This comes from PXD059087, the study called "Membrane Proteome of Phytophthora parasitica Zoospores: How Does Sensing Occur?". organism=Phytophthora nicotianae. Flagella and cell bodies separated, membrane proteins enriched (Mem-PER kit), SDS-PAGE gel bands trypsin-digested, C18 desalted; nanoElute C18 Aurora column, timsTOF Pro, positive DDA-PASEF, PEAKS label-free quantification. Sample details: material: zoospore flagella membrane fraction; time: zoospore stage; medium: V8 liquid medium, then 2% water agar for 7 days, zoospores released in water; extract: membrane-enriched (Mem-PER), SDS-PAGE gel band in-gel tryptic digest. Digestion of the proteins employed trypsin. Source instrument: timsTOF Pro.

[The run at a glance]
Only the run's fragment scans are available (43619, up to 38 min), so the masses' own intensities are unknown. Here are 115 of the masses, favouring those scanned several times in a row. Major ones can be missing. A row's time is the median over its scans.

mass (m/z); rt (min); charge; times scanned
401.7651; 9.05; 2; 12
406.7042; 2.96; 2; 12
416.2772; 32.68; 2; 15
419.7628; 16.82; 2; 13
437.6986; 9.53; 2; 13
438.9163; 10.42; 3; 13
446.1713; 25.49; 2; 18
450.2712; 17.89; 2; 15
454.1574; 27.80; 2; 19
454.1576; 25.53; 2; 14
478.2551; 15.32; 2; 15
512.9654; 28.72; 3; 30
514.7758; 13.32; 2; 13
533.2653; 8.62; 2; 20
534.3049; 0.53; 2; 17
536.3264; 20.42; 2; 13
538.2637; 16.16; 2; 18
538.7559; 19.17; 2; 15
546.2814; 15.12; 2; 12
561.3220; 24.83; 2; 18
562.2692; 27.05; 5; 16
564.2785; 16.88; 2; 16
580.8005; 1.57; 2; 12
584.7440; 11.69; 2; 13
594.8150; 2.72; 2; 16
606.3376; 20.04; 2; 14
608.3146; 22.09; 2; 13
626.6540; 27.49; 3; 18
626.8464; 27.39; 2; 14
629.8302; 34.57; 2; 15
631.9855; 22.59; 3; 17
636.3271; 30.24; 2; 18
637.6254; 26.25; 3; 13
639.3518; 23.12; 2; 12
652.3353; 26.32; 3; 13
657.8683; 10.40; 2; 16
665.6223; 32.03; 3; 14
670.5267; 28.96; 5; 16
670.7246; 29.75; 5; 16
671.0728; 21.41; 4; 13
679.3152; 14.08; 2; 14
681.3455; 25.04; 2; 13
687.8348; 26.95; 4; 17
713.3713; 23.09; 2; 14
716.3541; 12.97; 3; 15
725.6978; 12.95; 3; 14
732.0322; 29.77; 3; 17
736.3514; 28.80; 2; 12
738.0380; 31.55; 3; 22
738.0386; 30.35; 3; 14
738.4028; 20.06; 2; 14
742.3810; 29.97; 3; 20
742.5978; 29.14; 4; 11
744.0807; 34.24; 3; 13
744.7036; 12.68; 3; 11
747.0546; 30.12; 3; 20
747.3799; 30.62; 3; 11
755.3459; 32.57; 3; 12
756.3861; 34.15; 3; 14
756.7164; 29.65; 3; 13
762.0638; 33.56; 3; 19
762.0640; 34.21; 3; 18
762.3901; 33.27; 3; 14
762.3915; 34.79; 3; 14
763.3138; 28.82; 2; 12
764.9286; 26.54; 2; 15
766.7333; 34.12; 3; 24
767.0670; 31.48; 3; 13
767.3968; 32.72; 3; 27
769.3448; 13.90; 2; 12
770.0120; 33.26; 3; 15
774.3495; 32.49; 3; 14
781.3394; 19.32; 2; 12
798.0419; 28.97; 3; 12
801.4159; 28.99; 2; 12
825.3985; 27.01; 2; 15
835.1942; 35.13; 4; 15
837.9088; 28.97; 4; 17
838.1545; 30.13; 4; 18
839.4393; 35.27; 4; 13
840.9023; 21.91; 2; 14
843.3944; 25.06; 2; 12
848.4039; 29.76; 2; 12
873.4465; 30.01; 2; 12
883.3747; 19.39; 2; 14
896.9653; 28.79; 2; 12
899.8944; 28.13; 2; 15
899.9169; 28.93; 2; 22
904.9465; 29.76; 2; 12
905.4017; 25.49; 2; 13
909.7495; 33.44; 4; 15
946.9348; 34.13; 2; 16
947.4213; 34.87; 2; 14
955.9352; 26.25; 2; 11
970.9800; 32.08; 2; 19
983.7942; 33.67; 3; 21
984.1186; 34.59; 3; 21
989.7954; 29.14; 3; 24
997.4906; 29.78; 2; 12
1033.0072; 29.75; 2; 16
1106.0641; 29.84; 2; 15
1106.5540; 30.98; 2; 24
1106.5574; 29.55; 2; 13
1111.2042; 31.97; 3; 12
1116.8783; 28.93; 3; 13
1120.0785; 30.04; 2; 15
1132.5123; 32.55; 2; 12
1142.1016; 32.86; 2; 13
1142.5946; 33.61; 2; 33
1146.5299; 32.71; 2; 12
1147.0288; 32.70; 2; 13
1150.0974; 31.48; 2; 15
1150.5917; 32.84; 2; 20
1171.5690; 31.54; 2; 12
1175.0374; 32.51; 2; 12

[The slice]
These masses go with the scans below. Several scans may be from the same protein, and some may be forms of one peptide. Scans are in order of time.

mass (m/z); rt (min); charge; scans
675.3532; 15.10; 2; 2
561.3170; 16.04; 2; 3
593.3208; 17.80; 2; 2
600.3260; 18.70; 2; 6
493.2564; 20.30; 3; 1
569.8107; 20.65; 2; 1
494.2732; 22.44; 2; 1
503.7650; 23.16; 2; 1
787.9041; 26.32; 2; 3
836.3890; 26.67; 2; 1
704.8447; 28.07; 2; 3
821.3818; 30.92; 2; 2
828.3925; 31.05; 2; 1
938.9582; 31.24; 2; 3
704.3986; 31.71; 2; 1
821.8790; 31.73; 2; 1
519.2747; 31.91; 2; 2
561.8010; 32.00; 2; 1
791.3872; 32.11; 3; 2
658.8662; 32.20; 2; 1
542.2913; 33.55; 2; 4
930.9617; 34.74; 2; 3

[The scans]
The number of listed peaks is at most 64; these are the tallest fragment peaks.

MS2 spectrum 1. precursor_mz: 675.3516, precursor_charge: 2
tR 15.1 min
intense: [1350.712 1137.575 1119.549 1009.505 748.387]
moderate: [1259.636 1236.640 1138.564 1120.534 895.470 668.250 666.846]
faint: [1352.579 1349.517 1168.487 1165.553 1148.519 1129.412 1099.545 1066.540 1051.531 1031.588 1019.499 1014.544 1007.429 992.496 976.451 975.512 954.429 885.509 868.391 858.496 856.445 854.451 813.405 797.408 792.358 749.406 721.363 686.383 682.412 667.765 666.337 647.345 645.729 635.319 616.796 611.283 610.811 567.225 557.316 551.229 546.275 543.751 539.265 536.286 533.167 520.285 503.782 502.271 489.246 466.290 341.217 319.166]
Top hit: IVQNFTQEATAK
Match confidence: 0.90
Protein: Uncharacterized protein (AM587_10010039, A0A0W8C3R1)
Identified fragments: b3 at 341.217; y6 at 647.345; precursor-NH3(2+) at 666.846; y7 at 748.387; y8 at 895.470; y9-NH3 at 992.496; y9 at 1009.505; y10-H2O at 1119.549; y10-NH3 at 1120.534; y10 at 1137.575; y11 at 1236.640

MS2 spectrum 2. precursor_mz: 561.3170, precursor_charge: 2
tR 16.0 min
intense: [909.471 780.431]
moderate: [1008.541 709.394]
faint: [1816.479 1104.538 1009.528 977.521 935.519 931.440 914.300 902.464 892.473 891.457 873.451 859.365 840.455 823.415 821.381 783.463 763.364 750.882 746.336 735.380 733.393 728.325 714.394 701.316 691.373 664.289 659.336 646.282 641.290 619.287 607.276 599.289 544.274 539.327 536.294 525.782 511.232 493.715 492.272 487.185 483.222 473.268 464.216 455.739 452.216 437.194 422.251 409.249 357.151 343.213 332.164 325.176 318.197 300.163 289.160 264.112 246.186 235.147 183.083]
Top hit: LVEASNVYVK
Match confidence: 0.99
Protein: Tripeptidyl-peptidase 1 (AM588_10004100, A0A0W8D9B9)
Identified fragments: y2 at 246.186; y3 at 409.249; internal SNVY at 464.216; y6-H2O at 691.373; y6 at 709.394; y7 at 780.431; y8-H2O at 891.457; y8 at 909.471; y9 at 1008.541

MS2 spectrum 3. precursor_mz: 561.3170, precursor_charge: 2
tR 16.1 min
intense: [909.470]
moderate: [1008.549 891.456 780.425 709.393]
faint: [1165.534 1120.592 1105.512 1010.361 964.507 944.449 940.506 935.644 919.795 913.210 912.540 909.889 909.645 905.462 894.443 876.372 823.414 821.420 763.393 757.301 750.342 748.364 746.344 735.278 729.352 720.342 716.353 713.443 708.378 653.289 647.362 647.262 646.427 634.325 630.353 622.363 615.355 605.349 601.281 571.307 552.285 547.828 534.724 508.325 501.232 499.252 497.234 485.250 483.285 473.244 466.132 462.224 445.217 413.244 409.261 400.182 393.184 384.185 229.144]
The same precursor as scan 2 and at about the same time. Recurring here: that scan's y6, y7, y8 and y9.
Top hit: LVEASNVYVK
Match confidence: 0.99
Protein: Tripeptidyl-peptidase 1 (AM588_10004100, A0A0W8D9B9)
Identified fragments: b4 at 413.244; y4 at 508.325; y5 at 622.363; y6 at 709.393; y7-NH3 at 763.393; y7 at 780.425; y8-H2O at 891.456; y8 at 909.470; y9 at 1008.549

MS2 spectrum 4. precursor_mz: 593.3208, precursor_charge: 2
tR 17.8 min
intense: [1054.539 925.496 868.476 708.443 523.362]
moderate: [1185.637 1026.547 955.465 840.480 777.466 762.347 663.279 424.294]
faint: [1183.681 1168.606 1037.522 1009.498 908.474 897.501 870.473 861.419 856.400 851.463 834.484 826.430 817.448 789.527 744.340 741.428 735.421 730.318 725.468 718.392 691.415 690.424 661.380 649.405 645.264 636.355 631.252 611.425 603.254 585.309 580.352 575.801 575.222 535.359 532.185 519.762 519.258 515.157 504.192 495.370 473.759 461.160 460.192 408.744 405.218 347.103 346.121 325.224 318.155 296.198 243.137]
Top hit: KPVVVANC(+57.02)GEL
Match confidence: 0.99
Protein: Molybdenum cofactor sulfurase (AM587_10011408, A0A0W8C5L5)
Identified fragments: y2-H2O at 243.137; internal PVV at 296.198; b3 at 325.224; internal ANC(+57.02) at 346.121; internal C(+57.02)GE at 347.103; b4 at 424.294; y4-H2O at 460.192; a5 at 495.370; b10-NH3(2+) at 519.258; b5 at 523.362; internal PVVVAN at 580.352; y6-H2O at 645.264; y6 at 663.279; b7-NH3 at 691.415; b7 at 708.443; y7-H2O at 744.340; y7 at 762.347; a8 at 840.480; y8 at 861.419; b8 at 868.476; a9 at 897.501; b9-NH3 at 908.474; b9 at 925.496; a10 at 1026.547; b10-NH3 at 1037.522; b10 at 1054.539; precursor at 1185.637

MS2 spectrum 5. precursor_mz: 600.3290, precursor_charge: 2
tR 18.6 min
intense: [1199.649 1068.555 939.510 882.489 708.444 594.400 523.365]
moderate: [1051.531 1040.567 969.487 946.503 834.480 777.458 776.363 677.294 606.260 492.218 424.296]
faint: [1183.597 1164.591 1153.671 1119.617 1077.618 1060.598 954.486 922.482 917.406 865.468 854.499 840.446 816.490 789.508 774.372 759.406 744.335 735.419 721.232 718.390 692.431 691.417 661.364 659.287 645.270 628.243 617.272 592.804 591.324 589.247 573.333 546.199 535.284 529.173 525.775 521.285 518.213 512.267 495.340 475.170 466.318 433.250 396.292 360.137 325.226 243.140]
Against scan 4, this peptide measures about 14.02 Da heavier. Shared peaks include that scan's b3, b4, b5 and b7. Moved by the same mass: that scan's b8 to 882.489, b9 to 939.510, b10 to 1068.555, y6 to 677.294, y7 to 776.363.
Top hit: KPVVVANC(+71.04)GEL
Match confidence: 0.90
Protein: Molybdenum cofactor sulfurase (AM587_10011408, A0A0W8C5L5)
Identified fragments: b3 at 325.226; internal ANC(+71.04) at 360.137; b4 at 424.296; y4 at 492.218; b5 at 523.365; b10-H2O(2+) at 525.775; precursor-H2O(2+) at 591.324; b6 at 594.400; y5 at 606.260; y6-H2O at 659.287; y6 at 677.294; b7-NH3 at 691.417; b7 at 708.444; y7 at 776.363; a8 at 854.499; b8-NH3 at 865.468; b8 at 882.489; b9-NH3 at 922.482; b9 at 939.510; a10 at 1040.567; b10-NH3 at 1051.531; b10 at 1068.555; precursor at 1199.649

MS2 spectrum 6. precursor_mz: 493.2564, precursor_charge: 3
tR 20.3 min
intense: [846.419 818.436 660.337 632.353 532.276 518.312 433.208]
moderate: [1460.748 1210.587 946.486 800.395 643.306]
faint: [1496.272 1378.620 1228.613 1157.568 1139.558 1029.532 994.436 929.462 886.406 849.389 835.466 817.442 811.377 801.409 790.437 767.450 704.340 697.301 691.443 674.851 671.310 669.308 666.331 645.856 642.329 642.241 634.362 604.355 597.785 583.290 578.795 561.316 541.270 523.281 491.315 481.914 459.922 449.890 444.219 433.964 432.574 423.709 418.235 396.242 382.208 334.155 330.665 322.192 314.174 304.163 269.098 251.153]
Top hit: IHAPVNWQVEER
Match confidence: 0.99
Protein: Phosphatidylserine decarboxylase proenzyme, mitochondrial (L914_05747, W2NNP7)
Identified fragments: b2 at 251.153; y2 at 304.163; b3 at 322.192; y5(2+) at 330.665; internal APVN at 382.208; y6(2+) at 423.709; y3 at 433.208; b5 at 518.312; b9(2+) at 523.281; y4 at 532.276; y9(2+) at 578.795; b6 at 632.353; y5-H2O at 642.329; y5-NH3 at 643.306; y5 at 660.337; a7 at 790.437; b7-NH3 at 801.409; b7 at 818.436; y6 at 846.419; b8-NH3 at 929.462; b8 at 946.486; y9-NH3 at 1139.558; b10-NH3 at 1157.568; y10-NH3 at 1210.587

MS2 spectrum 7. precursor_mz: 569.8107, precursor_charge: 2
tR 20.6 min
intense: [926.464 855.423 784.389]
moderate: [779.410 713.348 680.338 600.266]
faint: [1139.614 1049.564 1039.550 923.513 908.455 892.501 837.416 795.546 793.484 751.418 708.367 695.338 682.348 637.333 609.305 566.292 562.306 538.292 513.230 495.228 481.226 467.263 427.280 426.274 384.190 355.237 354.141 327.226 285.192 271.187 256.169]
Top hit: VIAAAISEHVE
Match confidence: 0.99
Protein: Carbamoyl phosphate synthase arginine-specific large chain (L914_13927, W2MWI7)
Identified fragments: internal IAA at 256.169; internal SEH at 354.141; b4 at 355.237; y3 at 384.190; b5 at 426.274; y4-H2O at 495.228; y4 at 513.230; y5 at 600.266; y6-H2O at 695.338; y6 at 713.348; y7 at 784.389; y8-H2O at 837.416; y8 at 855.423; b9 at 892.501; y9-H2O at 908.455; y9 at 926.464; y10 at 1039.550

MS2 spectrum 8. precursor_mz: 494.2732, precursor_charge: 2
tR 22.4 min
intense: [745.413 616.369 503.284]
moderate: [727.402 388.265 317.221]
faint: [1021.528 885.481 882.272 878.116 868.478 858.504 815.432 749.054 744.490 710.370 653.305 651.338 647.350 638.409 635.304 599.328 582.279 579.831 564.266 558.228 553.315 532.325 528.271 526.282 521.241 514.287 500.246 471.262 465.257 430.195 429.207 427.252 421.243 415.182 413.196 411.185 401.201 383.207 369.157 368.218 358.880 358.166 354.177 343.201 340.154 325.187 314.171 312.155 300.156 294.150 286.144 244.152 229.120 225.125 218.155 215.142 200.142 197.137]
Top hit: ELELDAVAK
Match confidence: 0.99
Protein: Carbamoyl phosphate synthase arginine-specific large chain (L914_13927, W2MWI7)
Identified fragments: y2-H2O at 200.142; a2 at 215.142; y2 at 218.155; b2-H2O at 225.125; internal LD at 229.120; internal LDA at 300.156; y3 at 317.221; y8-NH3(2+) at 421.243; y5 at 503.284; b5-H2O at 582.279; y6 at 616.369; y7-H2O at 727.402; y7 at 745.413; y8 at 858.504

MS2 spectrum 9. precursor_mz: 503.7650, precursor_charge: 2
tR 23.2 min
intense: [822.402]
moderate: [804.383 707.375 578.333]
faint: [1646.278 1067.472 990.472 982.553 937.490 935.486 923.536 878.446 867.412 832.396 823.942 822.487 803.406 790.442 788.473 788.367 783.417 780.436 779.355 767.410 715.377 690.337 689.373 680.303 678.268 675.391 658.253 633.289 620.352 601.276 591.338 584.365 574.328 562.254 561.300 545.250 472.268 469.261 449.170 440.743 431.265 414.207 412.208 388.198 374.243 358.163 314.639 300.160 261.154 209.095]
Top hit: ALDEFGLNK
Match confidence: 0.99
Protein: Carbamoyl phosphate synthase arginine-specific large chain (L914_13927, W2MWI7)
Identified fragments: y2 at 261.154; b3 at 300.160; internal LDE at 358.163; y3 at 374.243; y4 at 431.265; internal DEFG at 449.170; y5-NH3 at 561.300; y5 at 578.333; b6 at 633.289; y6-H2O at 689.373; y6 at 707.375; y7-H2O at 804.383; y7 at 822.402; y8 at 935.486

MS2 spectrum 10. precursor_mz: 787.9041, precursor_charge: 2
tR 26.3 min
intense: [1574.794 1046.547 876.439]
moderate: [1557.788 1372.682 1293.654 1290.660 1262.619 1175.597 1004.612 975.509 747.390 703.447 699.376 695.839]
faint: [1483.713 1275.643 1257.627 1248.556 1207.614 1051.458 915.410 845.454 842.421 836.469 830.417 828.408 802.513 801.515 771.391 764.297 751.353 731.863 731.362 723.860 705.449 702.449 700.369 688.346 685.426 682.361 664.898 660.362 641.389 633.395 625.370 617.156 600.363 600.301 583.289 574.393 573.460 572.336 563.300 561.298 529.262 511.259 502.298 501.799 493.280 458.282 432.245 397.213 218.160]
Top hit: IAQSEAVESVEDAVK
Match confidence: 0.99
Protein: Carbamoyl phosphate synthase arginine-specific large chain (L914_13927, W2MWI7)
Identified fragments: y4 at 432.245; b5-H2O at 511.259; b5 at 529.262; y5 at 561.298; b6 at 600.301; y6 at 660.362; y13(2+) at 695.839; b7 at 699.376; y14(2+) at 731.362; y7 at 747.390; b8 at 828.408; y8 at 876.439; y9 at 975.509; y10 at 1046.547; y11 at 1175.597; y12 at 1262.619; y13-H2O at 1372.682; precursor at 1574.794

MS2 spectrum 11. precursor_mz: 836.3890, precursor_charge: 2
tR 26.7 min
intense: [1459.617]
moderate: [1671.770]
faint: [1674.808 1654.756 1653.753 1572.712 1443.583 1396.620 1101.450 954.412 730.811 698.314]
Top hit: IIPNFM(+15.99)C(+57.02)QGGDFTR
Match confidence: 0.60
Protein: a variant or close relative of Molybdenum cofactor sulfurase (AM587_10011408, A0A0W8C5L5), if the peptide is right
Identified fragments: b12 at 1396.620; precursor at 1671.770

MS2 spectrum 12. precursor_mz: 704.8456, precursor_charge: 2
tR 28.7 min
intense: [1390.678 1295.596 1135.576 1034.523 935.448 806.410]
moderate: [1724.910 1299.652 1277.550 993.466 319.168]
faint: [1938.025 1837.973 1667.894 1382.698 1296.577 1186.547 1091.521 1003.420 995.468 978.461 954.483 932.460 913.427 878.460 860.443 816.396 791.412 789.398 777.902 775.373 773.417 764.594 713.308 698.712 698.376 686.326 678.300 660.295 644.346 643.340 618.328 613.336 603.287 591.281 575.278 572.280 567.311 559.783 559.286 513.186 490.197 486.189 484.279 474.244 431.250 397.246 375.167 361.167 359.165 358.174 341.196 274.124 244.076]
Top hit: IC(+57.02)TVETSWLDGK
Match confidence: 0.99
Protein: Molybdenum cofactor sulfurase (AM587_10011408, A0A0W8C5L5)
Identified fragments: b2 at 274.124; y3 at 319.168; b3 at 375.167; b4 at 474.244; internal C(+57.02)TVE at 490.197; y10-H2O(2+) at 559.286; y10-NH3(2+) at 559.783; b5 at 603.287; y5 at 618.328; b6-H2O at 686.326; y7-NH3 at 789.398; y7 at 806.410; y8 at 935.448; y9 at 1034.523; y10 at 1135.576; y11 at 1295.596

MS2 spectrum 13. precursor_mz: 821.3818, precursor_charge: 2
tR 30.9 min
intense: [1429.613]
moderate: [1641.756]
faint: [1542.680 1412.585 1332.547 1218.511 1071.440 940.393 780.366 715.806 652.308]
Top hit: VIPNFMC(+57.02)QGGDFTR
Match confidence: 0.99
Protein: Molybdenum cofactor sulfurase (AM587_10011408, A0A0W8C5L5)
Identified fragments: y6 at 652.308; y7 at 780.366; y8 at 940.393; y9 at 1071.440; y10 at 1218.511; y11 at 1332.547; y12-NH3 at 1412.585; y12 at 1429.613; y13 at 1542.680; precursor at 1641.756

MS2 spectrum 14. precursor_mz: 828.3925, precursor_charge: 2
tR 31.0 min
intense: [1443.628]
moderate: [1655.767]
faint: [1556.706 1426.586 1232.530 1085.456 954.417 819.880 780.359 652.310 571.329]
Relative to scan 13, this peptide measures about 14.02 Da heavier. Recurring here: scan 13's y6. Moved by the same mass: scan 13's y8 to 954.417, y9 to 1085.456, y10 to 1232.530, y12 to 1443.628, y13 to 1556.706.
Top hit: VIPNFMC(+71.04)QGGDFTR
Match confidence: 0.75
Protein: Molybdenum cofactor sulfurase (AM587_10011408, A0A0W8C5L5), if the peptide is right
Identified fragments: b5 at 571.329; y6 at 652.310; precursor-NH3(2+) at 819.880; y8 at 954.417; y9 at 1085.456; y10 at 1232.530; y12-NH3 at 1426.586; y12 at 1443.628; y13 at 1556.706

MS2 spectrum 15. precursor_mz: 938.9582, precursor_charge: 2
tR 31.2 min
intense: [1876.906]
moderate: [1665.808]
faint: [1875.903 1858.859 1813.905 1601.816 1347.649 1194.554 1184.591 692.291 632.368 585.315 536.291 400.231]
Top hit: PNPQVFFDM(+15.99)TVGGAPAGR
Match confidence: 0.90
Protein: Molybdenum cofactor sulfurase (AM587_10011408, A0A0W8C5L5)
Identified fragments: y4 at 400.231; b5 at 536.291; y7 at 585.315; y12 at 1194.554; y16-CH4SO at 1601.816; y16 at 1665.808; precursor at 1876.906

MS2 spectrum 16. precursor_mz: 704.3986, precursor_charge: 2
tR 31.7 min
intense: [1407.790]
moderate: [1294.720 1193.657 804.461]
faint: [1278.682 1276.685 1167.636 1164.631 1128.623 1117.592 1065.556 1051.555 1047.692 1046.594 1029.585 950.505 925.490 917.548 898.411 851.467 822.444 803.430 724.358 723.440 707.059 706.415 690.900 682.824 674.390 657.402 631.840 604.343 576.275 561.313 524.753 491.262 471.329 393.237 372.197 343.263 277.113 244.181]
Top hit: ITFELFADKVPK
Match confidence: 0.99
Protein: Molybdenum cofactor sulfurase (AM587_10011408, A0A0W8C5L5)
Identified fragments: y4 at 471.329; b5 at 604.343; y6 at 657.402; y7 at 804.461; b7 at 822.444; y8 at 917.548; y9 at 1046.594; b9 at 1065.556; b10 at 1164.631; y10 at 1193.657; y11-H2O at 1276.685; y11 at 1294.720; precursor at 1407.790

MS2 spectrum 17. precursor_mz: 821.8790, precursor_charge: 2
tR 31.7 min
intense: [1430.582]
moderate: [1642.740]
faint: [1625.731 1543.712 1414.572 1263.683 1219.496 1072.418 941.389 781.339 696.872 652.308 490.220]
Compared with scan 13, this peptide measures about 0.99 Da heavier. Recurring here: scan 13's y6. Moved by the same mass: that scan's y8 to 941.389, y9 to 1072.418, y10 to 1219.496, y12 to 1430.582.
Top hit: VIPNFMC(+57.02)Q(+0.98)GGDFTR
Match confidence: 0.90
Protein: Molybdenum cofactor sulfurase (AM587_10011408, A0A0W8C5L5)
Identified fragments: y6 at 652.308; y7 at 781.339; y8 at 941.389; y9 at 1072.418; y10 at 1219.496; y12 at 1430.582; precursor at 1642.740

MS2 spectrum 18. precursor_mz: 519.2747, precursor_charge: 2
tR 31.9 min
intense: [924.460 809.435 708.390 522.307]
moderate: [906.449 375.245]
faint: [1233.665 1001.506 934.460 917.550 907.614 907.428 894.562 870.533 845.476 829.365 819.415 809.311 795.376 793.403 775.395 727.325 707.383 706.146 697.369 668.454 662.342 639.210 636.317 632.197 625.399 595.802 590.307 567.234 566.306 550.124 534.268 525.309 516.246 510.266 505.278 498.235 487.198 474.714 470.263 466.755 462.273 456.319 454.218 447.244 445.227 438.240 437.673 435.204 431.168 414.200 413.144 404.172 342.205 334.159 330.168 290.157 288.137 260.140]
Top hit: IDTWFLSR
Match confidence: 0.99
Protein: Carbamoyl phosphate synthase arginine-specific large chain (L914_13927, W2MWI7)
Identified fragments: internal TW-CO at 260.140; internal TW at 288.137; b3 at 330.168; internal WF at 334.159; internal TWF at 435.204; internal WFL at 447.244; y7-NH3(2+) at 454.218; b4-H2O at 498.235; y4-NH3 at 505.278; precursor-H2O(2+) at 510.266; b4 at 516.246; y4 at 522.307; y5 at 708.390; y6 at 809.435; y7-H2O at 906.449; y7-NH3 at 907.428; y7 at 924.460

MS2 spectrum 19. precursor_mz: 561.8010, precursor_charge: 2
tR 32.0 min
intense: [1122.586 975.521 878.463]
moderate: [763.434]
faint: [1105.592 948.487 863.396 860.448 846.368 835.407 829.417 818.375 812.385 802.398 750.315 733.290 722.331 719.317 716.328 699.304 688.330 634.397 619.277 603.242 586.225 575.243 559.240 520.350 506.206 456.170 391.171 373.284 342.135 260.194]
Top hit: FPDENFLLK
Match confidence: 0.99
Protein: Molybdenum cofactor sulfurase (AM587_10011408, A0A0W8C5L5)
Identified fragments: y2 at 260.194; y3 at 373.284; internal PDEN at 456.170; y4 at 520.350; a5 at 575.243; b5-NH3 at 586.225; b5 at 603.242; y5 at 634.397; internal PDENFL at 716.328; b6-NH3 at 733.290; b6 at 750.315; y6 at 763.434; b7-NH3 at 846.368; y7-H2O at 860.448; b7 at 863.396; y7 at 878.463; y8 at 975.521; precursor at 1122.586

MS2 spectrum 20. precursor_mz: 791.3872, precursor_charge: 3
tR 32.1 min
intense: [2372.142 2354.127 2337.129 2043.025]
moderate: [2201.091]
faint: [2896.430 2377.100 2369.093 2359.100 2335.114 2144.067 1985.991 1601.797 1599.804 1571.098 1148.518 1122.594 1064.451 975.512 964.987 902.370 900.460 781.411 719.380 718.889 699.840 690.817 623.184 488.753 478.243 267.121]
Top hit: GNGTGGESIYGEKFPDENFLLK
Match confidence: 0.90
Protein: Molybdenum cofactor sulfurase (AM587_10011408, A0A0W8C5L5)
Identified fragments: b14-NH3(2+) at 690.817; y12(2+) at 718.889; y15(2+) at 900.460; y16(2+) at 964.987; y8 at 975.512; y9 at 1122.594; y13 at 1599.804; y17 at 1985.991; y18 at 2043.025; y19 at 2144.067; y20 at 2201.091; precursor at 2372.142

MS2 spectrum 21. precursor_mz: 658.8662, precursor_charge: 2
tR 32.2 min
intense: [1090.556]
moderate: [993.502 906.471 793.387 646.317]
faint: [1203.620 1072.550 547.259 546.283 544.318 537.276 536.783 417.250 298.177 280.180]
Top hit: LIPSLFVENER
Match confidence: 0.99
Protein: Phosphatidylserine decarboxylase proenzyme, mitochondrial (L914_05747, W2NNP7)
Identified fragments: internal IPS at 298.177; internal PSLFV at 544.318; y5 at 646.317; y6 at 793.387; y7 at 906.471; y8 at 993.502; y9-H2O at 1072.550; y9 at 1090.556

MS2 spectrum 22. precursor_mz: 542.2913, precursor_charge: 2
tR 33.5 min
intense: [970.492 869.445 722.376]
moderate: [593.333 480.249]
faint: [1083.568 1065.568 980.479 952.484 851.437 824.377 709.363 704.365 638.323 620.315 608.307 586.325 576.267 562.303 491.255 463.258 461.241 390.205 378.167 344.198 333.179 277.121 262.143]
Compared with scan 16, the neutral mass is about 324.21 Da lighter. Moved by the same mass: scan 16's y6 to 333.179 (y3 here), y7 to 480.249 (y4 here), y8 to 593.333 (y5 here), y9 to 722.376 (y6 here), y10 to 869.445 (y7 here).
Top hit: ITFELFADK
Match confidence: 0.99
Protein: Molybdenum cofactor sulfurase (AM587_10011408, A0A0W8C5L5)
Identified fragments: y2 at 262.143; internal FE at 277.121; y3 at 333.179; b3-H2O at 344.198; internal TFE at 378.167; internal FEL at 390.205; internal ELFA at 461.241; a4 at 463.258; y4 at 480.249; b4 at 491.255; b5-H2O at 586.325; y5 at 593.333; y6-H2O at 704.365; y6 at 722.376; y7-H2O at 851.437; y7 at 869.445; y8-H2O at 952.484; y8 at 970.492

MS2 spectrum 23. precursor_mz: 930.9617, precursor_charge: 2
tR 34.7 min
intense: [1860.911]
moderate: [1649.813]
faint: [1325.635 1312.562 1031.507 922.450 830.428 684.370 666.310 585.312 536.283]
Relative to scan 15, the neutral mass is about 15.99 Da lighter. Recurring here: that scan's b5 and y7. Moved by the same mass: scan 15's y16 to 1649.813.
Top hit: PNPQVFFDMTVGGAPAGR
Match confidence: 0.90
Protein: Molybdenum cofactor sulfurase (AM587_10011408, A0A0W8C5L5)
Identified fragments: b5 at 536.283; y7 at 585.312; y8 at 684.370; b7 at 830.428; precursor-NH3(2+) at 922.450; y11 at 1031.507; y13 at 1325.635; y16 at 1649.813; precursor at 1860.911

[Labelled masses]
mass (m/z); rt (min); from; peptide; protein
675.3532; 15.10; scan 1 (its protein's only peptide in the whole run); IVQNFTQEATAK; Uncharacterized protein (A0A0W8C3R1) (rests on one peptide)
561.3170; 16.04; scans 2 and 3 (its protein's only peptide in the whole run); LVEASNVYVK; Tripeptidyl-peptidase 1 (A0A0W8D9B9) (rests on one peptide)
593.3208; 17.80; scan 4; KPVVVANC(+57.02)GEL; Molybdenum cofactor sulfurase (A0A0W8C5L5)
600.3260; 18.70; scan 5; KPVVVANC(+71.04)GEL; Molybdenum cofactor sulfurase (A0A0W8C5L5)
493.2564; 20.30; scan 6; IHAPVNWQVEER; Phosphatidylserine decarboxylase proenzyme, mitochondrial (W2NNP7)
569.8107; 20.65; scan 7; VIAAAISEHVE; Carbamoyl phosphate synthase arginine-specific large chain (W2MWI7)
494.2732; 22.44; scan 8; ELELDAVAK; Carbamoyl phosphate synthase arginine-specific large chain (W2MWI7)
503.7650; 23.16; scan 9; ALDEFGLNK; Carbamoyl phosphate synthase arginine-specific large chain (W2MWI7)
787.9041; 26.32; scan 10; IAQSEAVESVEDAVK; Carbamoyl phosphate synthase arginine-specific large chain (W2MWI7)
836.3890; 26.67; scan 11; IIPNFM(+15.99)C(+57.02)QGGDFTR (uncertain); a variant or close relative of Molybdenum cofactor sulfurase (A0A0W8C5L5), if the peptide is right
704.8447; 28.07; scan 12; IC(+57.02)TVETSWLDGK; Molybdenum cofactor sulfurase (A0A0W8C5L5)
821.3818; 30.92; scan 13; VIPNFMC(+57.02)QGGDFTR; Molybdenum cofactor sulfurase (A0A0W8C5L5)
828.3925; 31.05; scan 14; VIPNFMC(+71.04)QGGDFTR (uncertain); Molybdenum cofactor sulfurase (A0A0W8C5L5), if the peptide is right
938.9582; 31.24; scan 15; PNPQVFFDM(+15.99)TVGGAPAGR; Molybdenum cofactor sulfurase (A0A0W8C5L5)
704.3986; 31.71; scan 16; ITFELFADKVPK; Molybdenum cofactor sulfurase (A0A0W8C5L5)
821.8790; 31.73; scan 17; VIPNFMC(+57.02)Q(+0.98)GGDFTR; Molybdenum cofactor sulfurase (A0A0W8C5L5)
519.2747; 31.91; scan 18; IDTWFLSR; Carbamoyl phosphate synthase arginine-specific large chain (W2MWI7)
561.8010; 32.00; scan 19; FPDENFLLK; Molybdenum cofactor sulfurase (A0A0W8C5L5)
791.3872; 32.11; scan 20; GNGTGGESIYGEKFPDENFLLK; Molybdenum cofactor sulfurase (A0A0W8C5L5)
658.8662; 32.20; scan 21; LIPSLFVENER; Phosphatidylserine decarboxylase proenzyme, mitochondrial (W2NNP7)
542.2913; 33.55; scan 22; ITFELFADK; Molybdenum cofactor sulfurase (A0A0W8C5L5)
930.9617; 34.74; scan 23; PNPQVFFDMTVGGAPAGR; Molybdenum cofactor sulfurase (A0A0W8C5L5)

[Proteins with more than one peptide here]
- Scans 4, 5, 12, 13, 15, 16, 17, 19, 20, 22 and 23: 8 peptides of Molybdenum cofactor sulfurase (AM587_10011408, A0A0W8C5L5). These scans cover residues 886-915, 947-982, 1005-1016 and 1045-1055 of its 1055 residues. Scans 11 and 14 may belong here too.
- Scans 6 and 21: 2 peptides of Phosphatidylserine decarboxylase proenzyme, mitochondrial (L914_05747, W2NNP7). These scans cover residues 256-267 and 284-294 of its 397 residues.
- Scans 7, 8, 9, 10 and 18: 5 peptides of Carbamoyl phosphate synthase arginine-specific large chain (L914_13927, W2MWI7). These scans cover residues 107-115, 563-577, 872-879, 1176-1184 and 1188-1198 of its 1511 residues.